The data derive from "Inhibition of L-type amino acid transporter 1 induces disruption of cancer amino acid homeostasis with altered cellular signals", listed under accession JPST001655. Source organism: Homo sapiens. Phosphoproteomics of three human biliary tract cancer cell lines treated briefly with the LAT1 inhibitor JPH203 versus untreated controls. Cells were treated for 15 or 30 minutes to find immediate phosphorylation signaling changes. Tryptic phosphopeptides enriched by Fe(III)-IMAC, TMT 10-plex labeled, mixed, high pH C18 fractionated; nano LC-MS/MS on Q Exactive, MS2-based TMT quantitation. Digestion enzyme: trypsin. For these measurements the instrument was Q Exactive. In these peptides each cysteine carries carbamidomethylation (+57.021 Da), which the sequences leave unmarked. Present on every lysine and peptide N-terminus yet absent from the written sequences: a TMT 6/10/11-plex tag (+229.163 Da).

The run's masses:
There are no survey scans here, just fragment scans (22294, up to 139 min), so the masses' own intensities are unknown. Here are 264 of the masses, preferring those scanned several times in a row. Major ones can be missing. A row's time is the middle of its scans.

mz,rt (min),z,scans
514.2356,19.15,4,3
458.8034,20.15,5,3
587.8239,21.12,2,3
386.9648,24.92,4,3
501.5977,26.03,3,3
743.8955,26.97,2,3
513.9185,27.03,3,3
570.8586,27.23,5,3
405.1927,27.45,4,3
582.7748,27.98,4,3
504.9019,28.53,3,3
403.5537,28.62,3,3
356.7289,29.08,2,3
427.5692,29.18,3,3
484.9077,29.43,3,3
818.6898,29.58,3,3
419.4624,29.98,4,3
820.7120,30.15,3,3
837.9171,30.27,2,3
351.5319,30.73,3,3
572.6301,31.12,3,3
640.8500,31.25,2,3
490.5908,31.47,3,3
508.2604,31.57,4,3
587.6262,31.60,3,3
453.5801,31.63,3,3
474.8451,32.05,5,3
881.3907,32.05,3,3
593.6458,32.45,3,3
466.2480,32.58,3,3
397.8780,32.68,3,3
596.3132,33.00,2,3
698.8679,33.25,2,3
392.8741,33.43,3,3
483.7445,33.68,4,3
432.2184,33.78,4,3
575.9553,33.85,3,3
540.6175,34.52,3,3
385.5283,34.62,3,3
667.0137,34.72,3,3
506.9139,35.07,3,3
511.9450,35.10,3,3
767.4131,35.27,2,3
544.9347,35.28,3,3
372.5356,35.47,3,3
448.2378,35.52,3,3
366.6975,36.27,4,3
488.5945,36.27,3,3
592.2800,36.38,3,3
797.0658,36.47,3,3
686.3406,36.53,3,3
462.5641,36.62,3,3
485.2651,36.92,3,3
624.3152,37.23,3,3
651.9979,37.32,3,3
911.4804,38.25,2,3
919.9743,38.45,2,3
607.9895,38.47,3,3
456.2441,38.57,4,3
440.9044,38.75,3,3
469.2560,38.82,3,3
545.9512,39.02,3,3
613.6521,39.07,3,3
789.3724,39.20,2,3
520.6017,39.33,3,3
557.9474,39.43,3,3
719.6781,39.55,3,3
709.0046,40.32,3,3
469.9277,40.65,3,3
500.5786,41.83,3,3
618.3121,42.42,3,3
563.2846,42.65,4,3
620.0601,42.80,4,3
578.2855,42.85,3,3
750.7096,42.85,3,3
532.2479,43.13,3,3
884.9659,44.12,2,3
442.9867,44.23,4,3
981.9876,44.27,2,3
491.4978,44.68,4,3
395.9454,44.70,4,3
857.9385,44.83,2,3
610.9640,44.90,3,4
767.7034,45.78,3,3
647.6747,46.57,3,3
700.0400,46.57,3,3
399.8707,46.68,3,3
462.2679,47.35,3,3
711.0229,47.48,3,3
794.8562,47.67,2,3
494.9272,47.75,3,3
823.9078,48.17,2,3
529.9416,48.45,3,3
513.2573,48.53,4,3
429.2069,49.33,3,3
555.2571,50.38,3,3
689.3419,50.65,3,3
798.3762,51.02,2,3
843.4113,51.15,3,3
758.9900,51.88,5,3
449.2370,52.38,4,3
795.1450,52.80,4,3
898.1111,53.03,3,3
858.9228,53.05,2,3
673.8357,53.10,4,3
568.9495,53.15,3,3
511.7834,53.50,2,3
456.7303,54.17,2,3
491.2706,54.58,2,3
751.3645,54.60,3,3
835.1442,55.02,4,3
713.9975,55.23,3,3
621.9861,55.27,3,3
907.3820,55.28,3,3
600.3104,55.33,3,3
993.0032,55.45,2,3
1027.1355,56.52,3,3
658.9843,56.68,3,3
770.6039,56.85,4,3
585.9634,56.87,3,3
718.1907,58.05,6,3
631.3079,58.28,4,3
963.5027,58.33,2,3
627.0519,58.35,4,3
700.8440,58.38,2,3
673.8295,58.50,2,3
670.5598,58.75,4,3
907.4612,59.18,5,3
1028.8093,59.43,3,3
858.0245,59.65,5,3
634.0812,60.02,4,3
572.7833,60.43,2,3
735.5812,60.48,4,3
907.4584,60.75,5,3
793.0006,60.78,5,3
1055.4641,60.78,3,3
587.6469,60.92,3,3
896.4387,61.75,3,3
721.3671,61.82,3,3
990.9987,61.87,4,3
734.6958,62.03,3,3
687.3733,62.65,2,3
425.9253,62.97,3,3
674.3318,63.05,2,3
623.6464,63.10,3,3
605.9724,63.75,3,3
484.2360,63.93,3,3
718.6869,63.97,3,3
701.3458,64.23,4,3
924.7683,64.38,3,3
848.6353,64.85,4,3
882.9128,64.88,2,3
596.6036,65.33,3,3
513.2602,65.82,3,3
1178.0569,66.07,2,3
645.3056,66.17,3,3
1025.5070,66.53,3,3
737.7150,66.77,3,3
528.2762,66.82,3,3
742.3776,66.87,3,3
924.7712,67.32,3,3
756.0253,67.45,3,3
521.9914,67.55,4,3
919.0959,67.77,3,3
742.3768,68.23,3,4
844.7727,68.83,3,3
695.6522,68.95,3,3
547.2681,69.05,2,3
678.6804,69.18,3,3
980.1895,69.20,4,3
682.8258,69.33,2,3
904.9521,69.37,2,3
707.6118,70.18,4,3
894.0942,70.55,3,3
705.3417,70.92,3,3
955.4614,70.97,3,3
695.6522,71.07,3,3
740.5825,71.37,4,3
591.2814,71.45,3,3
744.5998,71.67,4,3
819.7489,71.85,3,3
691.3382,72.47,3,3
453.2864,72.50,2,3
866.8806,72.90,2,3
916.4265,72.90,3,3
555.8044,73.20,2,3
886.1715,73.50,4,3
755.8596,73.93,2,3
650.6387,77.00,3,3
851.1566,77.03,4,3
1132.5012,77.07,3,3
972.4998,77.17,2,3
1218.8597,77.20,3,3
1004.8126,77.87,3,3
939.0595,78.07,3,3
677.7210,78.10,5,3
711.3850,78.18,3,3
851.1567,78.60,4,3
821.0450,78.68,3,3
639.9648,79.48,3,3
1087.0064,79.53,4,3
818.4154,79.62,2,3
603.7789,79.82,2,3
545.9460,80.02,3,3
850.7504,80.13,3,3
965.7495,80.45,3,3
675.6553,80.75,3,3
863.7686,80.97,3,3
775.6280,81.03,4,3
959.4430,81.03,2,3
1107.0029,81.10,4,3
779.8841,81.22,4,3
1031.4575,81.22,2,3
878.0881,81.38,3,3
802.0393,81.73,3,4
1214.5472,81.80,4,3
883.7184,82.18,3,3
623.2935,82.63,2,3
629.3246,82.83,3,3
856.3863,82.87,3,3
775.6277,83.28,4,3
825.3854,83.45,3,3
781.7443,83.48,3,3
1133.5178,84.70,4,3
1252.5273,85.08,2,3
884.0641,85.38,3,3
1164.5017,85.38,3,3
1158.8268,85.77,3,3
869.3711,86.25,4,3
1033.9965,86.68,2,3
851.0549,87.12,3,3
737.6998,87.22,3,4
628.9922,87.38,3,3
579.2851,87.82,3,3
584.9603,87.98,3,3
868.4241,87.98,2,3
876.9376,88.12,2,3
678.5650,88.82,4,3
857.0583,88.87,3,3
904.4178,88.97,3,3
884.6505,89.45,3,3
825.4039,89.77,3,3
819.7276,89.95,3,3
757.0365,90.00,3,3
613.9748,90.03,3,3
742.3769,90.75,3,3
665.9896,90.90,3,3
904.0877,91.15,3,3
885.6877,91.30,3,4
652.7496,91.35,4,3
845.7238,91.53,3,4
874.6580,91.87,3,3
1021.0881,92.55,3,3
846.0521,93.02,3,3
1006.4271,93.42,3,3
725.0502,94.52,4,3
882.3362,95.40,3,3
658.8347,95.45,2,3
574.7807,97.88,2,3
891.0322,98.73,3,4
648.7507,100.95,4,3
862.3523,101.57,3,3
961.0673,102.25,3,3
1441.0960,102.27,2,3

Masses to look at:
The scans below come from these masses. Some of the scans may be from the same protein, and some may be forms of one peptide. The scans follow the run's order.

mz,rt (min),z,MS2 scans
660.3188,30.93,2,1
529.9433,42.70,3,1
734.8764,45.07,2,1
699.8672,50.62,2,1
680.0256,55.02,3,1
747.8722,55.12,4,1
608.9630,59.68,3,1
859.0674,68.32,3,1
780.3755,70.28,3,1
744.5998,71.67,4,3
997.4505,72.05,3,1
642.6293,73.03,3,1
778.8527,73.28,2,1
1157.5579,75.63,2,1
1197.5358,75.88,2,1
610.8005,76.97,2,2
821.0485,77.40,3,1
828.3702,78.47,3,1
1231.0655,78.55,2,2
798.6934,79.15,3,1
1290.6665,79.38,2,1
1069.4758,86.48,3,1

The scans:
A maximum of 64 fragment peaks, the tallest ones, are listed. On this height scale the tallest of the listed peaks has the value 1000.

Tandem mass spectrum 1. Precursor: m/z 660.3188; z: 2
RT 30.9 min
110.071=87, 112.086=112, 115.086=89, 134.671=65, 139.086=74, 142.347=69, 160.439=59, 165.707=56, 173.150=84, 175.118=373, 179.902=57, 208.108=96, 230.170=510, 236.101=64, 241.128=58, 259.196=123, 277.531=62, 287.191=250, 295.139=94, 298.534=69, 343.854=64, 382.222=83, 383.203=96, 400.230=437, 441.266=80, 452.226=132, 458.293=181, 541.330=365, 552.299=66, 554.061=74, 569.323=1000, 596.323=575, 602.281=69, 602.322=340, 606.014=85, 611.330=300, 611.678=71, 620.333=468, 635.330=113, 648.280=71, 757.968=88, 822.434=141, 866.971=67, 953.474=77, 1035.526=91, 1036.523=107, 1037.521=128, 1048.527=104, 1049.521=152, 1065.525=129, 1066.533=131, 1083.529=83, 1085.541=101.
Match: GPGQPSS(ph)PQR
Reliability: strong, 90%
Other contenders: GPGQPS(ph)SPQR [very weak, 10%]
Protein: CD2 antigen cytoplasmic tail-binding protein 2 (CD2BP2, O95400)
Labelled peaks (first sequence):
175.118	y1
400.230	y3
287.191	b1
441.266	b3
569.323	b4
382.222	y3-H2O
383.203	y3-NH3
552.299	b4-NH3
822.434	b7-H3PO4
259.196	a1
541.330	a4
611.330	precursor-H3PO4++
112.086	immonium R-NH3
230.170	whole tag

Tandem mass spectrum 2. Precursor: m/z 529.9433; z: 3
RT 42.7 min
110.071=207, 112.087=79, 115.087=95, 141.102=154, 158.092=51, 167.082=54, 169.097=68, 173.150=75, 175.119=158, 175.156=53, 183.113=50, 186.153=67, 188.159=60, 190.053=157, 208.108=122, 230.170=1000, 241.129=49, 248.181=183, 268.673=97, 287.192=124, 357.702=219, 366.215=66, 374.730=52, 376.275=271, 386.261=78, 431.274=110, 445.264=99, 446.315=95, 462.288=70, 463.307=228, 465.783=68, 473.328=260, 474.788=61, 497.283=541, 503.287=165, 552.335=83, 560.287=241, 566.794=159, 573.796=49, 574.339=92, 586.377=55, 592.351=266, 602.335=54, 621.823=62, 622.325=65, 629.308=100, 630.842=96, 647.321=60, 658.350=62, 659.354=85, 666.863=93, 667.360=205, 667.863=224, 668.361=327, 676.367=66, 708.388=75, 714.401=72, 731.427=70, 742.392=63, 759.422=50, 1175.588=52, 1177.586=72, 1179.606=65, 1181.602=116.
Match: GTGDS(ph)LRESK
Reliability: very strong, 99%
Protein: Serine/arginine-rich splicing factor 11 (SRSF11, Q05519)
Labelled peaks:
376.275	y1
463.307	y2
592.351	y3
374.730	y4++
431.274	y5++
287.192	b1
445.264	b3
560.287	b4
574.339	y3-H2O
731.427	y4-NH3
366.215	y4-NH3++
465.783	y6-H3PO4++
602.335	y9-H3PO4++
629.308	b5-H3PO4
742.392	b6-H3PO4
497.283	precursor-H3PO4+++
112.087	immonium R-NH3
230.170	whole tag

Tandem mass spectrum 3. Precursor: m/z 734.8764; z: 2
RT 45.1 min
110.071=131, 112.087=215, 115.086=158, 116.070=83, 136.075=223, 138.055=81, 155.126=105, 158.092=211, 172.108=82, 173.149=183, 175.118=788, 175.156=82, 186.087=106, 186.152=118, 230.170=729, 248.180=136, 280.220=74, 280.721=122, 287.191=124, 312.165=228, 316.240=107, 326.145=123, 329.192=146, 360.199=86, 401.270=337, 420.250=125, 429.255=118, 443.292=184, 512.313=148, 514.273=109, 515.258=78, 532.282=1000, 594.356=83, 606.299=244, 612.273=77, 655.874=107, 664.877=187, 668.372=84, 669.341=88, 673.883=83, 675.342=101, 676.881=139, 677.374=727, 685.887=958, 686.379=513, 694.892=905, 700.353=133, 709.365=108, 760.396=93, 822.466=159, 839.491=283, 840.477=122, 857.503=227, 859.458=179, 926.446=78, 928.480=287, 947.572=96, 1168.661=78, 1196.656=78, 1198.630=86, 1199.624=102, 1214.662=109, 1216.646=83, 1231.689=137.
Match: GRS(ph)VLDATGQR
Reliability: very strong, 99%
Protein: Inactive rhomboid protein 2 (RHBDF2, Q6PJF5)
Labelled peaks:
175.118	y1
360.199	y3
532.282	y5
760.396	y7
859.458	y8
287.191	b1
443.292	b2
709.365	b4
158.092	y1-NH3
514.273	y5-H2O
515.258	y5-NH3
928.480	y9-H3PO4
512.313	b3-H3PO4
839.491	b6-H3PO4
420.250	b6-H3PO4++
1196.656	b10-H3PO4
685.887	precursor-H3PO4++
112.087	immonium R-NH3
230.170	whole tag

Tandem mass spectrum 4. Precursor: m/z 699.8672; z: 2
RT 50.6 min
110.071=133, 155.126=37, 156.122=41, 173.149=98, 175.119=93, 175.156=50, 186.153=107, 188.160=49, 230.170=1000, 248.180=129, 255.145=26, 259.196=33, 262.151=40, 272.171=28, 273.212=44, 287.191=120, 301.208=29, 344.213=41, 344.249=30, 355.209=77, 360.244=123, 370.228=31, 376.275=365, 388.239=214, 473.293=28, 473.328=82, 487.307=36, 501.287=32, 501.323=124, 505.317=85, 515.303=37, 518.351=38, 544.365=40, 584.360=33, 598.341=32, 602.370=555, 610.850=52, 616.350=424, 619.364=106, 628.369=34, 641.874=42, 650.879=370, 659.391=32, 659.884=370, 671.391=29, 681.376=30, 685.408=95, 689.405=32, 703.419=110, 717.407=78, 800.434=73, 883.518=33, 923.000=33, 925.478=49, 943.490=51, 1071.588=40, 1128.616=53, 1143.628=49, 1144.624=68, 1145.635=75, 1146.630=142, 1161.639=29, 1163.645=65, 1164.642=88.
Match: GTLDT(ph)PEK
Reliability: very strong, 99%
Protein: MKI67 FHA domain-interacting nucleolar phosphoprotein (NIFK, Q9BYG3)
Labelled peaks:
376.275	y1
505.317	y2
602.370	y3
287.191	b1
388.239	b2
501.323	b3
616.350	b4
487.307	y2-H2O
584.360	y3-H2O
685.408	y4-H3PO4
800.434	y5-H3PO4
370.228	b2-H2O
598.341	b4-H2O
925.478	b7-H3PO4
259.196	a1
360.244	a2
473.328	a3
650.879	precursor-H3PO4++
230.170	whole tag

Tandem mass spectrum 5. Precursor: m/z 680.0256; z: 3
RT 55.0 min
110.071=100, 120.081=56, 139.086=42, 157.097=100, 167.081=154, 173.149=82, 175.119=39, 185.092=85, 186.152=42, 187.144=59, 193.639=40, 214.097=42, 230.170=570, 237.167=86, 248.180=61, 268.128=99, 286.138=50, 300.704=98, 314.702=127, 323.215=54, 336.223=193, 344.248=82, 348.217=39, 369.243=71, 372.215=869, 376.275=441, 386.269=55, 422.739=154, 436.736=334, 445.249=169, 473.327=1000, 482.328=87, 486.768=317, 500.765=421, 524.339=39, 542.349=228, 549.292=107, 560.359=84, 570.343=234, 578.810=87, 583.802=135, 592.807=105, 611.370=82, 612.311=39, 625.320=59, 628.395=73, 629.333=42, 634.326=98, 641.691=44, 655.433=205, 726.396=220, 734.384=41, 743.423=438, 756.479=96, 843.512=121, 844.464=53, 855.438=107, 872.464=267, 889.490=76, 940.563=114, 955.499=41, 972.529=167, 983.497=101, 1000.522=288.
Match: RLEDEQPSTLS(ph)PK
Reliability: moderate, 65%
Other contenders: RLEDEQPST(ph)LSPK [very weak, 30%]
Protein: Isoform 2 of Calcium-activated potassium channel subunit alpha-1 (KCNMA1, Q12791-2)
Labelled peaks (first sequence):
376.275	y1
473.327	y2
237.167	y2++
583.802	y8++
386.269	b1
193.639	b1++
628.395	b3
314.702	b3++
743.423	b4
372.215	b4++
872.464	b5
436.736	b5++
1000.522	b6
500.765	b6++
549.292	b7++
592.807	b8++
542.349	y3-H3PO4
655.433	y4-H3PO4
756.479	y5-H3PO4
843.512	y6-H3PO4
940.563	y7-H3PO4
482.328	b2-NH3
611.370	b3-NH3
726.396	b4-NH3
855.438	b5-NH3
983.497	b6-NH3
634.326	b9-H2O++
734.384	b11-H3PO4++
972.529	a6
157.097	internal PS-CO
167.081	internal PS-H2O
185.092	internal PS
268.128	internal PST-H2O
286.138	internal PST
230.170	whole tag

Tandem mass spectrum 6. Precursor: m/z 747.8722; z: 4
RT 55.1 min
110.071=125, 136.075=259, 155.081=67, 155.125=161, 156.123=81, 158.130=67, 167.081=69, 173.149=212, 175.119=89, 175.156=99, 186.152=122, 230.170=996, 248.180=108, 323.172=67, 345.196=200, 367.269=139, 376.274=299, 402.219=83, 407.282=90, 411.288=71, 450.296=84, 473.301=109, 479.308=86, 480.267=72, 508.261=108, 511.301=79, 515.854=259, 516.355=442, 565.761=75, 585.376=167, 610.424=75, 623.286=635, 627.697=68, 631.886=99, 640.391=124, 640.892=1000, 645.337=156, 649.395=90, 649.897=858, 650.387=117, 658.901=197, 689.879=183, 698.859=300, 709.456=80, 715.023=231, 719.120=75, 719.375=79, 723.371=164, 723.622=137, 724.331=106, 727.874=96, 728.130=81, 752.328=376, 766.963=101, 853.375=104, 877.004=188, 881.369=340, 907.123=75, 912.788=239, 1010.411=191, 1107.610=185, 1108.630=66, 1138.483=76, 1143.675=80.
Match: DYDEEEQGYDS(ph)EKEKK
Reliability: very strong, 99%
Protein: Serine/arginine-rich splicing factor 11 (SRSF11, Q05519)
Labelled peaks:
376.274	y1
367.269	y2++
610.424	y4++
407.282	y4+++
450.296	y5+++
345.196	b1
508.261	b2
623.286	b3
752.328	b4
881.369	b5
1010.411	b6
709.456	y6-H3PO4++
766.963	y7-H3PO4++
877.004	y9-H3PO4++
480.267	a2
724.331	a4
853.375	a5
723.371	precursor-H3PO4++++
136.075	immonium Y
230.170	whole tag
723.622	precursor-H3PO4++++ isotope

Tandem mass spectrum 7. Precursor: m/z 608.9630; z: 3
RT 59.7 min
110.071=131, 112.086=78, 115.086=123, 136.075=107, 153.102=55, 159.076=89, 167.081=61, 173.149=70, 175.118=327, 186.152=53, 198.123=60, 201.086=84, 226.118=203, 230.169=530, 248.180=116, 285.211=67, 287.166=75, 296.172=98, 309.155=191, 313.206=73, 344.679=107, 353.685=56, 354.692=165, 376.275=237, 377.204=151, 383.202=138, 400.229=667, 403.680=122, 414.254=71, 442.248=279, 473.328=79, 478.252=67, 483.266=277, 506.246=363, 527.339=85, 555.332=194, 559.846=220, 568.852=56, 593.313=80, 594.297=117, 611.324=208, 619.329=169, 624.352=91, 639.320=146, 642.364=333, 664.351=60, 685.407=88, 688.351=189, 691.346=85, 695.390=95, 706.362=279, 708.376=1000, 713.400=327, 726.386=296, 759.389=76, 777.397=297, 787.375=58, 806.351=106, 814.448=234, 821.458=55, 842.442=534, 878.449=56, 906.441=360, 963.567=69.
Match: M(ox)EISAELPQT(ph)PQR
Reliability: very strong, 99%
Protein: E3 ubiquitin-protein ligase UBR1 (UBR1, Q8IWV7)
Labelled peaks:
175.118	y1
400.229	y3
806.351	y6
403.680	y6++
377.204	b1
506.246	b2
619.329	b3
706.362	b4
777.397	b5
906.441	b6
383.202	y3-NH3
483.266	y4-H3PO4
611.324	y5-H3PO4
708.376	y6-H3PO4
354.692	y6-H3PO4++
821.458	y7-H3PO4
442.248	b2-CH4SO
555.332	b3-CH4SO
642.364	b4-CH4SO
688.351	b4-H2O
713.400	b5-CH4SO
759.389	b5-H2O
842.442	b6-CH4SO
478.252	a2
878.449	a6
159.076	internal SA
198.123	internal PQ-CO
201.086	internal AE
226.118	internal PQ
112.086	immonium R-NH3
230.169	whole tag

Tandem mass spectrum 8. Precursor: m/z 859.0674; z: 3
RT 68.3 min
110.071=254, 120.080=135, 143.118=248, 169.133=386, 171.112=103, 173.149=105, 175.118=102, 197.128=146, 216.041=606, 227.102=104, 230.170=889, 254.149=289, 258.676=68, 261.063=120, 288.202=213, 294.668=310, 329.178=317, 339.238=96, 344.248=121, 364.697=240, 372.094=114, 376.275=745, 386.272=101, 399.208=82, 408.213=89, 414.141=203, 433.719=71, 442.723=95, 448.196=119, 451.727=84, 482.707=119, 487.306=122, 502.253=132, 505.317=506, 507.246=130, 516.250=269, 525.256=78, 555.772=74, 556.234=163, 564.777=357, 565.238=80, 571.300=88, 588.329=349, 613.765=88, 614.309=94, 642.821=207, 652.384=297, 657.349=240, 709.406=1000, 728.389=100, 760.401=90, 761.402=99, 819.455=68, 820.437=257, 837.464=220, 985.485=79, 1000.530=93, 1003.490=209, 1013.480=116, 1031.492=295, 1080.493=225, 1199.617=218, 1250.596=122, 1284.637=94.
Match: RSDS(ph)ASSEPVGIY(ph)QGFEK
Reliability: very strong, 99%
Protein: Protein kinase C delta type (PRKCD, Q05655)
Labelled peaks:
376.275	y1
505.317	y2
652.384	y3
709.406	y4
837.464	y5
1080.493	y6
1250.596	y8
386.272	b1
588.329	b3
294.668	b3++
565.238	b8++
613.765	b9++
487.306	y2-H2O
819.455	y5-H2O
820.437	y5-NH3
571.300	b3-NH3
657.349	b4-H3PO4
329.178	b4-H3PO4++
728.389	b5-H3PO4
364.697	b5-H3PO4++
408.213	b6-H3PO4++
448.196	b6-H2O++
451.727	b7-H3PO4++
1031.492	b8-H3PO4
516.250	b8-H3PO4++
556.234	b8-H2O++
564.777	b9-H3PO4++
614.309	b10-H3PO4++
1284.637	b11-H3PO4
642.821	b11-H3PO4++
143.118	internal GI-CO
169.133	internal PV-CO
171.112	internal GI
197.128	internal PV
227.102	internal EP
254.149	internal PVG
372.094	internal Y(ph)Q
414.141	internal GIY(ph)
120.080	immonium F
216.041	immonium Y(ph)
230.170	whole tag

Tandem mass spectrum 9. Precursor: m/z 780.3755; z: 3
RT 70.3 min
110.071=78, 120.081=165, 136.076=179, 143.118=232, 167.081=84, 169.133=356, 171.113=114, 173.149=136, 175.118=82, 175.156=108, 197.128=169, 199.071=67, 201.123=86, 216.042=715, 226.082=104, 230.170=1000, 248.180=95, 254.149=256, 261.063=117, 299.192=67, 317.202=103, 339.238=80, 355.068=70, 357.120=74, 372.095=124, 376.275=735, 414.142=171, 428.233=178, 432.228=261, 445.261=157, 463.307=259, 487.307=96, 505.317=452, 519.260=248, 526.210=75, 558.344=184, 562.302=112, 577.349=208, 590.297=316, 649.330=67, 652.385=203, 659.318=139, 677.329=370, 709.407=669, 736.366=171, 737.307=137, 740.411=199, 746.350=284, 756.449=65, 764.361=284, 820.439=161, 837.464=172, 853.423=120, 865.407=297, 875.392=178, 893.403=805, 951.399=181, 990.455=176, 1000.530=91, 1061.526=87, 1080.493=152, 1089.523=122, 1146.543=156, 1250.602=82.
Against scan 8, the neutral mass is about 236.08 Da lighter. Recurring here: that scan's y1, y2, y3, y4, y5, y6 and y8.
Match: SDSASSEPVGIY(ph)QGFEK
Reliability: very strong, 99%
Protein: Protein kinase C delta type (PRKCD, Q05655)
Labelled peaks:
376.275	y1
505.317	y2
652.385	y3
709.407	y4
837.464	y5
1080.493	y6
1250.602	y8
317.202	b1
432.228	b2
519.260	b3
590.297	b4
677.329	b5
764.361	b6
893.403	b7
990.455	b8
1089.523	b9
1146.543	b10
487.307	y2-H2O
820.439	y5-NH3
659.318	b5-H2O
746.350	b6-H2O
875.392	b7-H2O
562.302	a4
649.330	a5
736.366	a6
865.407	a7
1061.526	a9
143.118	internal GI-CO
169.133	internal PV-CO
171.113	internal GI
197.128	internal PV
254.149	internal PVG
357.120	internal IY(ph)
372.095	internal Y(ph)Q
414.142	internal GIY(ph)
120.081	immonium F
136.076	immonium Y
216.042	immonium Y(ph)
230.170	whole tag

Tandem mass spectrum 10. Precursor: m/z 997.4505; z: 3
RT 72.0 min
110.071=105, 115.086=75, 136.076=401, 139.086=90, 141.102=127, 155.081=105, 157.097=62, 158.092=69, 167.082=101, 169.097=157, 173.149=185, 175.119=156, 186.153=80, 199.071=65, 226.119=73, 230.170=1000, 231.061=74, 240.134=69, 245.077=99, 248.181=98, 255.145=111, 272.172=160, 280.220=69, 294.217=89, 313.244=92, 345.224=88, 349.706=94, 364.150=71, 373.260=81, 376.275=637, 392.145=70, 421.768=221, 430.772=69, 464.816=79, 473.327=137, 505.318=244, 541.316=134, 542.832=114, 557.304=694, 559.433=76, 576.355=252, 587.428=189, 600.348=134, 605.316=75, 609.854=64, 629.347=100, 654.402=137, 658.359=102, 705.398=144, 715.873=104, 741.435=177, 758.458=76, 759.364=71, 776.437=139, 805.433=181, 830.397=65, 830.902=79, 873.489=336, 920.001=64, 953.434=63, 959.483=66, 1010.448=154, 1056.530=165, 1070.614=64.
Match: KWS(ph)LEDDDDDEDDPAEAEK as its M+1 isotope
Reliability: very strong, 99%
Protein: Probable ATP-dependent RNA helicase DDX46 (DDX46, Q7L014)
Labelled peaks:
376.275	y1
505.318	y2
576.355	y3
705.398	y4
776.437	y5
873.489	y6
587.428	b1
294.217	b1++
421.768	b3-H3PO4++
542.832	b5-H3PO4++
600.348	b6-H3PO4++
830.397	b10-H3PO4++
559.433	a1
230.170	whole tag
830.902	b10-H3PO4++ isotope

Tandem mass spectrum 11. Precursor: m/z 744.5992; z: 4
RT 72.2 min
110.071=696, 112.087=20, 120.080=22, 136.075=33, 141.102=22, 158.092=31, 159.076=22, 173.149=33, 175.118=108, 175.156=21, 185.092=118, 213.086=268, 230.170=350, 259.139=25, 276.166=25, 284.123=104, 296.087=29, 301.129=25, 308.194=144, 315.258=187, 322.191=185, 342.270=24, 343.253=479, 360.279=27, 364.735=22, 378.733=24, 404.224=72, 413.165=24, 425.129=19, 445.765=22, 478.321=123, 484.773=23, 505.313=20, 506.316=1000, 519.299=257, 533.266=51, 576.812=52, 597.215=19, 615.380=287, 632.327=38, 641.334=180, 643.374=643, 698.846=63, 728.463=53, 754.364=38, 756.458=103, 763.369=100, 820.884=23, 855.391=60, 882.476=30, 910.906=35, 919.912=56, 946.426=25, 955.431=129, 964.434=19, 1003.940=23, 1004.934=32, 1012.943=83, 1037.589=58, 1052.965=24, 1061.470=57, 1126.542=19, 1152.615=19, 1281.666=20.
Match: IYHLPDAES(ph)DEDEDFKEQTR
Reliability: very strong, 99%
Protein: Septin-2 (SEPTIN2, Q15019)
Labelled peaks:
175.118	y1
276.166	y2
404.224	y3
533.266	y4
445.765	y5++
1037.589	y6
519.299	y6++
1152.615	y7
576.812	y7++
1281.666	y8
641.334	y8++
698.846	y9++
763.369	y10++
820.884	y11++
343.253	b1
506.316	b2
643.374	b3
322.191	b3++
756.458	b4
378.733	b4++
484.773	b6++
158.092	y1-NH3
259.139	y2-NH3
632.327	y8-H2O++
754.364	y10-H2O++
855.391	y12-H3PO4++
919.912	y13-H3PO4++
955.431	y14-H3PO4++
1012.943	y15-H3PO4++
1061.470	y16-H3PO4++
315.258	a1
478.321	a2
615.380	a3
728.463	a4
185.092	internal PD-CO
213.086	internal PD
284.123	internal PDA
301.129	internal YH
413.165	internal PDAE
110.071	immonium H
112.087	immonium R-NH3
120.080	immonium F
136.075	immonium Y
230.170	whole tag

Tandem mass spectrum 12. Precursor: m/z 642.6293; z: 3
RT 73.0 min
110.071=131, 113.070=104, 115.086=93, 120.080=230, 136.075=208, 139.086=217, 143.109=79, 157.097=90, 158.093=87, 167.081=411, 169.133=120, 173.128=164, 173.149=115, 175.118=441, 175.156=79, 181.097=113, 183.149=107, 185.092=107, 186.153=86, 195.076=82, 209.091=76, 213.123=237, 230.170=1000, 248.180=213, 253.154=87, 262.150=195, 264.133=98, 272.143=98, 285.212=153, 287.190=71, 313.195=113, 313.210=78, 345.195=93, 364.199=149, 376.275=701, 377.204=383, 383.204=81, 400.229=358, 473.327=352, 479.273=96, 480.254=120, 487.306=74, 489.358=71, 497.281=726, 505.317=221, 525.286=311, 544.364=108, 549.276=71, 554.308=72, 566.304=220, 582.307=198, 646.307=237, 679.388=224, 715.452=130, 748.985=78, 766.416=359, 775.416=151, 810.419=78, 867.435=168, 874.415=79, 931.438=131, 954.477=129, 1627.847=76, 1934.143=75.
Match: unassigned

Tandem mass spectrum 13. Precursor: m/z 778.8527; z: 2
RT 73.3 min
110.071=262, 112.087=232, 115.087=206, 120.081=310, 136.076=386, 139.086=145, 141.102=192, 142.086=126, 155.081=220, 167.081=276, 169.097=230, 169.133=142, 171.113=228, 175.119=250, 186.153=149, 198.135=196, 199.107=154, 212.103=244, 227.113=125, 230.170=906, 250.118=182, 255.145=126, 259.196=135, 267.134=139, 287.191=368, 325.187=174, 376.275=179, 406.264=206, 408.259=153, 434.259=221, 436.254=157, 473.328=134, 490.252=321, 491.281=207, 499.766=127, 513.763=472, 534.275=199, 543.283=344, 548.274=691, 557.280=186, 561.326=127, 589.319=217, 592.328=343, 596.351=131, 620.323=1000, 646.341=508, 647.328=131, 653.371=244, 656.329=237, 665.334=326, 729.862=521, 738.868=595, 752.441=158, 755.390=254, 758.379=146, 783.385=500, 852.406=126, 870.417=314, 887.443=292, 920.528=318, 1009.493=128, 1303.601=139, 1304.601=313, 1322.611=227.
Match: GFGEYSRS(ph)PTF
Reliability: very strong, 98%
Protein: BRCA1-A complex subunit Abraxas 1 (ABRAXAS1, Q6UWZ7)
Labelled peaks:
267.134	y2
287.191	b1
434.259	b2
491.281	b3
620.323	b4
783.385	b5
870.417	b6
513.763	b7++
852.406	b6-H2O
1009.493	b7-NH3
548.274	b8-H3PO4++
647.328	b10-H3PO4++
259.196	a1
406.264	a2
592.328	a4
755.390	a5
729.862	precursor-H3PO4++
112.087	immonium R-NH3
120.081	immonium F
136.076	immonium Y
230.170	whole tag

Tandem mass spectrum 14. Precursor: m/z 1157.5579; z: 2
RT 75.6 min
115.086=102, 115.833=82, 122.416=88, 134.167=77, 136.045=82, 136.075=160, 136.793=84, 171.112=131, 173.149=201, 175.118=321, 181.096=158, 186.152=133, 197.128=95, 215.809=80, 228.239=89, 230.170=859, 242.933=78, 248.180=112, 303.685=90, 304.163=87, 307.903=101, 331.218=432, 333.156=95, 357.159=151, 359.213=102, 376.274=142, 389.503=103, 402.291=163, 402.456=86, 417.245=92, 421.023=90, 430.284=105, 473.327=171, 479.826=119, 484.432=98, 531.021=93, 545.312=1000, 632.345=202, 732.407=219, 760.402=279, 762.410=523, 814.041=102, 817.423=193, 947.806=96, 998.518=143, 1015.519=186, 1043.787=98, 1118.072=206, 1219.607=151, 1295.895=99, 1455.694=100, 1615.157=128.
Match: TVDSQGPTPVCT(ph)PTFLER
Reliability: weak, 55%
Other contenders: TVDSQGPT(ph)PVCTPTFLER [weak, 45%]
Protein: MKI67 FHA domain-interacting nucleolar phosphoprotein (NIFK, Q9BYG3)
Labelled peaks (first sequence):
175.118	y1
304.163	y2
417.245	y3
762.410	y6
331.218	b1
430.284	b2
545.312	b3
632.345	b4
760.402	b5
817.423	b6
1015.519	b8
402.291	a2
732.407	a5
197.128	internal PV
357.159	internal PVC
230.170	whole tag

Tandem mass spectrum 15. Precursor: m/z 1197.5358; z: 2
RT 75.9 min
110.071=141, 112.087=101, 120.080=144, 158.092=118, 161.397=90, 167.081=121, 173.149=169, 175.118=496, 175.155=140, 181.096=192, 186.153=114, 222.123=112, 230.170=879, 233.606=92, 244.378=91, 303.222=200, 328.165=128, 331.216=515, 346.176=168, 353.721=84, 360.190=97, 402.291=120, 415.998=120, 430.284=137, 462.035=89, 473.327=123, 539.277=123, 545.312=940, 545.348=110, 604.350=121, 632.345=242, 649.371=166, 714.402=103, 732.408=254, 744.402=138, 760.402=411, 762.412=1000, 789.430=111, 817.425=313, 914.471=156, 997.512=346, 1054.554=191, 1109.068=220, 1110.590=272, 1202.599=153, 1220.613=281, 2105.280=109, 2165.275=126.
Match: TVDSQGPT(ph)PVCT(ph)PTFLER
Reliability: strong, 95%
Protein: MKI67 FHA domain-interacting nucleolar phosphoprotein (NIFK, Q9BYG3)
Labelled peaks:
175.118	y1
762.412	y6
331.216	b1
430.284	b2
545.312	b3
632.345	b4
760.402	b5
817.425	b6
914.471	b7
158.092	y1-NH3
744.402	y6-H2O
997.512	b8-H3PO4
303.222	a1
402.291	a2
604.350	a4
732.408	a5
789.430	a6
328.165	internal PTF-H2O
346.176	internal PTF
112.087	immonium R-NH3
120.080	immonium F
230.170	whole tag

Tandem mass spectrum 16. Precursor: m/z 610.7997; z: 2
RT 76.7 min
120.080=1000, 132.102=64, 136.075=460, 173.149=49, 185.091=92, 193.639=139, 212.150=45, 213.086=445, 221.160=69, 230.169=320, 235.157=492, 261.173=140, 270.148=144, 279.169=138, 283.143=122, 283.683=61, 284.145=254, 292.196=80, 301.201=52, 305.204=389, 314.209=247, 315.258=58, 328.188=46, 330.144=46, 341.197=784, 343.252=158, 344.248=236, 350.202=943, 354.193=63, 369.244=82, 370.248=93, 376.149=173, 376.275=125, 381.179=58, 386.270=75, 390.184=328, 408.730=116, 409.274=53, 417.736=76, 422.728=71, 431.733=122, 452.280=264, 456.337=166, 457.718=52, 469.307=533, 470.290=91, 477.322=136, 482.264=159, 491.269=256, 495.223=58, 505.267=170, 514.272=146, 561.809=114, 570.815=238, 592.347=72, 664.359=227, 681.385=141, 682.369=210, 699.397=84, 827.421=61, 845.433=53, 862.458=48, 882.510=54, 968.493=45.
Match: RT(ph)PDYFL
Reliability: strong, 95%
Protein: Serine/threonine-protein phosphatase 2A catalytic subunit alpha isoform (PPP2CA, P67775) (or a close relative)
Labelled peaks:
132.102	y1
279.169	y2
386.270	b1
390.184	b4++
469.307	b2-H3PO4
681.385	b4-H3PO4
341.197	b4-H3PO4++
381.179	b4-H2O++
422.728	b5-H3PO4++
561.809	precursor-H3PO4++
376.149	internal PDY
120.080	immonium F
136.075	immonium Y
230.169	whole tag

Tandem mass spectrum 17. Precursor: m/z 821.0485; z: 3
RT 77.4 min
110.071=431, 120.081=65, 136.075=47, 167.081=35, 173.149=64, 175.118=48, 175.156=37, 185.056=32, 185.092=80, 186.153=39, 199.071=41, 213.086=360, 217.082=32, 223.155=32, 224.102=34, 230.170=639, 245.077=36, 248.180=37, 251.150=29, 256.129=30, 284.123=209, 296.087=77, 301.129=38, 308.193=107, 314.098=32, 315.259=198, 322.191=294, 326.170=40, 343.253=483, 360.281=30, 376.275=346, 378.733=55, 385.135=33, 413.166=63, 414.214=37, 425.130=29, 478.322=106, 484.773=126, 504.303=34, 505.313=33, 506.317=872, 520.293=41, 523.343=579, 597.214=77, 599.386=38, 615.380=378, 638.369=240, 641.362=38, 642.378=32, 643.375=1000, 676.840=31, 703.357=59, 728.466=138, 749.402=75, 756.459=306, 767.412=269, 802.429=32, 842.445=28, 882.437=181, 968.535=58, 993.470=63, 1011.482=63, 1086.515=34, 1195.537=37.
Relative to scan 11, the neutral mass is about 514.24 Da lighter. Shared peaks include scan 11's b1, b2, b3, b3++, b4, b4++ and b6++. Shifted by that mass: scan 11's y6 to 523.343 (y2 here), y7 to 638.369 (y3 here), y8 to 767.412 (y4 here).
Match: IYHLPDAES(ph)DEDEDFK
Reliability: very strong, 99%
Protein: Septin-2 (SEPTIN2, Q15019)
Labelled peaks:
376.275	y1
523.343	y2
638.369	y3
767.412	y4
882.437	y5
1011.482	y6
343.253	b1
506.317	b2
643.375	b3
322.191	b3++
756.459	b4
378.733	b4++
968.535	b6
484.773	b6++
520.293	b7++
749.402	y4-H2O
993.470	y6-H2O
1195.537	y8-H3PO4
676.840	b10-H3PO4++
315.259	a1
478.322	a2
615.380	a3
728.466	a4
185.092	internal PD-CO
213.086	internal PD
217.082	internal DE-CO
223.155	internal HL-CO
245.077	internal DE
251.150	internal HL
284.123	internal PDA
301.129	internal YH
326.170	internal LPD
413.166	internal PDAE
414.214	internal YHL
110.071	immonium H
120.081	immonium F
136.075	immonium Y
230.170	whole tag

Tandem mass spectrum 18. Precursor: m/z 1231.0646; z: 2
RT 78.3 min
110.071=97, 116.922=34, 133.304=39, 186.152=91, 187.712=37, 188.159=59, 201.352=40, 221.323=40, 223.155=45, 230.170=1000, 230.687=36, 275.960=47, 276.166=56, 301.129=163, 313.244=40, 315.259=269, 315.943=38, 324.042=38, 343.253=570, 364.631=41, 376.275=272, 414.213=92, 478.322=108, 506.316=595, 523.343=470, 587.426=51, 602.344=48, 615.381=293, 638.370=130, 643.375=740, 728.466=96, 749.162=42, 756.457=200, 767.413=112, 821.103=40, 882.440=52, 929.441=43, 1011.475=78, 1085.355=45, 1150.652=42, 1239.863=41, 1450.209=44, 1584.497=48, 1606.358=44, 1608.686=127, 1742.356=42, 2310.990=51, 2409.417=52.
Same neutral mass as scan 17, in a different charge state. Shared peaks include that scan's b3, b4, y1, y2, y3, y4, y5 and y6.
Match: IYHLPDAES(ph)DEDEDFK
Reliability: very strong, 99%
Protein: Septin-2 (SEPTIN2, Q15019)
Labelled peaks:
376.275	y1
523.343	y2
638.370	y3
767.413	y4
882.440	y5
1011.475	y6
343.253	b1
506.316	b2
643.375	b3
756.457	b4
315.259	a1
478.322	a2
615.381	a3
728.466	a4
301.129	internal YH
414.213	internal YHL
110.071	immonium H
230.170	whole tag

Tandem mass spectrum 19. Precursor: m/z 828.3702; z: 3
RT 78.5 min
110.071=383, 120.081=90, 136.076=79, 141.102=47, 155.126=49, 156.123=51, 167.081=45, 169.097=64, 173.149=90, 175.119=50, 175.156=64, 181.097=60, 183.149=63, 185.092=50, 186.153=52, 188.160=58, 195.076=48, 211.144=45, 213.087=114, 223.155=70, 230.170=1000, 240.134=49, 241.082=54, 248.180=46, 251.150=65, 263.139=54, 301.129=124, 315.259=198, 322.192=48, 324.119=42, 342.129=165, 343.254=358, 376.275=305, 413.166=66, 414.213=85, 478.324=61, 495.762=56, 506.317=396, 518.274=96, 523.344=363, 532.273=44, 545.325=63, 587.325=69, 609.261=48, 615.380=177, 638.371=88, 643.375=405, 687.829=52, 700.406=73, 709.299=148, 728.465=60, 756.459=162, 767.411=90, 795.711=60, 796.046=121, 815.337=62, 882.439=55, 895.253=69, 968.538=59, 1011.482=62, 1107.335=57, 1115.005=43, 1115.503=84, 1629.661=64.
Match: IYQFPDCDSDEDEDFK as its M+2 isotope
Reliability: weak, 55%
Other contenders: IYQ(deam)FPDCDSDEDEDFK as its M+1 isotope [weak, 45%]
Protein: Isoform 7 of Septin-4 (SEPTIN4, O43236-7) (or a close relative)
Labelled peaks (first sequence):
376.275	y1
523.344	y2
638.371	y3
767.411	y4
882.439	y5
1011.482	y6
343.254	b1
506.317	b2
315.259	a1
478.324	a2
120.081	immonium F
136.076	immonium Y
230.170	whole tag

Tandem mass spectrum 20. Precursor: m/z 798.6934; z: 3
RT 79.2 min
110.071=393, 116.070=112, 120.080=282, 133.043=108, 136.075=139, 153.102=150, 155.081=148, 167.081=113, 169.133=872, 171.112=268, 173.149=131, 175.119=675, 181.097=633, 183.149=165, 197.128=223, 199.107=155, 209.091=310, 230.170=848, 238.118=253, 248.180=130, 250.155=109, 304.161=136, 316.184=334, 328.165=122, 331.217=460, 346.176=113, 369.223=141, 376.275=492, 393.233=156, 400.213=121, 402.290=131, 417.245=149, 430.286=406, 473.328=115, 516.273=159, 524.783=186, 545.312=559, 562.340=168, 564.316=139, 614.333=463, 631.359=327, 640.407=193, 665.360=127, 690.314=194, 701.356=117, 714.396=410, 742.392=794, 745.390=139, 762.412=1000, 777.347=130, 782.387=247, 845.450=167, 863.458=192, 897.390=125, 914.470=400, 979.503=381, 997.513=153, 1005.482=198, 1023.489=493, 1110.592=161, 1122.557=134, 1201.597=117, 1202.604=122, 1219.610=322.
The same neutral mass as scan 15, in a different charge state, but 3 min later. A modification may sit on another residue here, which would move the fragments between the two sites. The peaks in common include scan 15's b1, b2, b3, y1 and y6.
Match: TVDS(ph)QGPT(ph)PVCTPTFLER
Reliability: very strong, 99%
Protein: MKI67 FHA domain-interacting nucleolar phosphoprotein (NIFK, Q9BYG3)
Labelled peaks:
175.119	y1
304.161	y2
417.245	y3
564.316	y4
665.360	y5
762.412	y6
863.458	y7
1023.489	y8
1122.557	y9
1219.610	y10
331.217	b1
430.286	b2
545.312	b3
897.390	b6
745.390	y6-NH3
845.450	y7-H2O
1005.482	y8-H2O
1201.597	y10-H2O
614.333	b4-H3PO4
742.392	b5-H3PO4
402.290	a2
155.081	internal GP
169.133	internal PV-CO
171.112	internal TP-CO
181.097	internal TP-H2O
197.128	internal PV
199.107	internal TP
328.165	internal PTF-H2O
346.176	internal PTF
120.080	immonium F
133.043	immonium C(cam)
230.170	whole tag
1202.604	y10-H2O isotope

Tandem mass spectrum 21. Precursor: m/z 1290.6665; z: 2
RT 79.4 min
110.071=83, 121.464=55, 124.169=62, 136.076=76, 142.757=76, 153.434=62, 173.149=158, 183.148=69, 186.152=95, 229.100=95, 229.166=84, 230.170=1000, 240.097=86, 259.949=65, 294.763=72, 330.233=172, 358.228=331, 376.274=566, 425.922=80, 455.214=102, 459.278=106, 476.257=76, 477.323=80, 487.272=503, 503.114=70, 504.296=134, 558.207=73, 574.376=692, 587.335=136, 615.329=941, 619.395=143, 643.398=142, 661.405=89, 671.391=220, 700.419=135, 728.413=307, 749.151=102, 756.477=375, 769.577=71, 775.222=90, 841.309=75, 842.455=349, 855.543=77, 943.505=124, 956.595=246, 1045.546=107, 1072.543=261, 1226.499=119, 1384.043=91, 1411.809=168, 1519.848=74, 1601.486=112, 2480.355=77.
Match: QEQINTEPLEDTVLS(ph)PTK
Reliability: very strong, 99%
Protein: DNA-directed RNA polymerase I subunit RPA34 (POLR1G, O15446)
Labelled peaks:
376.274	y1
477.323	y2
574.376	y3
358.228	b1
487.272	b2
615.329	b3
728.413	b4
842.455	b5
943.505	b6
1072.543	b7
643.398	y4-H3PO4
756.477	y5-H3PO4
855.543	y6-H3PO4
956.595	y7-H3PO4
330.233	a1
459.278	a2
587.335	a3
700.419	a4
455.214	internal PLED
230.170	whole tag

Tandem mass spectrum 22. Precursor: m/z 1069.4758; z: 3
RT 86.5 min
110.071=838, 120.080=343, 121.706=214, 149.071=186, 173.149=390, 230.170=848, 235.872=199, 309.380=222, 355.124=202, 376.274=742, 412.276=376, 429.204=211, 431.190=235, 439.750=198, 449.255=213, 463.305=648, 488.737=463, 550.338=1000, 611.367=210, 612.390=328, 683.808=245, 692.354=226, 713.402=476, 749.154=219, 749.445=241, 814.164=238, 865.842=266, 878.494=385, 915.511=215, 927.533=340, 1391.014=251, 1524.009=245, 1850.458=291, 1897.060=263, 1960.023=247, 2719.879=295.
Match: S(ph)LLSHEFQDETDT(ph)EEETLYSSK
Reliability: weak, 45%
Other contenders: S(ph)LLSHEFQDET(ph)DTEEETLYSSK [weak, 45%]; other [very weak, 10%]
Protein: Carboxypeptidase D (CPD, O75976)
Labelled peaks (first sequence):
376.274	y1
463.305	y2
550.338	y3
713.402	y4
927.533	y6
488.737	b6++
683.808	b9++
412.276	b2-H3PO4
612.390	b4-H3PO4
692.354	b4-H2O
749.445	b5-H3PO4
878.494	b6-H3PO4
439.750	b6-H3PO4++
110.071	immonium H
120.080	immonium F
230.170	whole tag

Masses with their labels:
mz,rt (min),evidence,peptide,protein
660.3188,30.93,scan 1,GPGQPSS(ph)PQR (site uncertain),CD2BP2
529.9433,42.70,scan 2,GTGDS(ph)LRESK,SRSF11
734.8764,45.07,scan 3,GRS(ph)VLDATGQR,RHBDF2
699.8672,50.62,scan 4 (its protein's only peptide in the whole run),GTLDT(ph)PEK,NIFK (rests on one peptide)
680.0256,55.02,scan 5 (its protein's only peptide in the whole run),RLEDEQPSTLS(ph)PK (site uncertain),KCNMA1 (rests on one peptide)
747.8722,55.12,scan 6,DYDEEEQGYDS(ph)EKEKK,SRSF11
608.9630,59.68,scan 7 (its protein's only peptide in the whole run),M(ox)EISAELPQT(ph)PQR,UBR1 (rests on one peptide)
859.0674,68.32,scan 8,RSDS(ph)ASSEPVGIY(ph)QGFEK,PRKCD
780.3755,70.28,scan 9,SDSASSEPVGIY(ph)QGFEK,PRKCD
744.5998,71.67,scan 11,IYHLPDAES(ph)DEDEDFKEQTR,SEPTIN2
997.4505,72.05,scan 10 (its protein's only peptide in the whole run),KWS(ph)LEDDDDDEDDPAEAEK as its M+1 isotope,DDX46 (rests on one peptide)
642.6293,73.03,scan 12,unknown,-
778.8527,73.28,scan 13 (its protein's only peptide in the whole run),GFGEYSRS(ph)PTF,ABRAXAS1 (rests on one peptide)
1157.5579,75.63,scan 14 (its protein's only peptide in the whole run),TVDSQGPTPVCT(ph)PTFLER (site uncertain),NIFK (rests on one peptide)
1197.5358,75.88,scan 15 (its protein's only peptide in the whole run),TVDSQGPT(ph)PVCT(ph)PTFLER,NIFK (rests on one peptide)
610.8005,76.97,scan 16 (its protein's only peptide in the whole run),RT(ph)PDYFL,PPP2CA (or a close relative) (rests on one peptide)
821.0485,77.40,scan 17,IYHLPDAES(ph)DEDEDFK,SEPTIN2
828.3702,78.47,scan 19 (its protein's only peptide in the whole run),IYQFPDCDSDEDEDFK as its M+2 isotope (uncertain),SEPTIN4 (or a close relative) (rests on one peptide)
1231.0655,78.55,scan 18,IYHLPDAES(ph)DEDEDFK,SEPTIN2
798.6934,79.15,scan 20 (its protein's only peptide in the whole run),TVDS(ph)QGPT(ph)PVCTPTFLER,NIFK (rests on one peptide)
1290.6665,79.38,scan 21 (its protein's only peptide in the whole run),QEQINTEPLEDTVLS(ph)PTK,POLR1G (rests on one peptide)
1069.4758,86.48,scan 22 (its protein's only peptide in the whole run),S(ph)LLSHEFQDETDT(ph)EEETLYSSK (site uncertain),CPD (rests on one peptide)

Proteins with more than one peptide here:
- Scans 2 and 6: 2 peptides of Serine/arginine-rich splicing factor 11 (SRSF11, Q05519). These scans cover residues 424-439 and 460-469 of its 484 residues.
- Scans 4, 14, 15 and 20: 2 peptides of MKI67 FHA domain-interacting nucleolar phosphoprotein (NIFK, Q9BYG3). These scans cover residues 219-244 of its 293 residues.
- Scans 8 and 9: 2 peptides of Protein kinase C delta type (PRKCD, Q05655). These scans cover residues 301-318 of its 676 residues.
- Scans 11, 17 and 18: 2 peptides of Septin-2 (SEPTIN2, Q15019). These scans cover residues 210-229 of its 361 residues.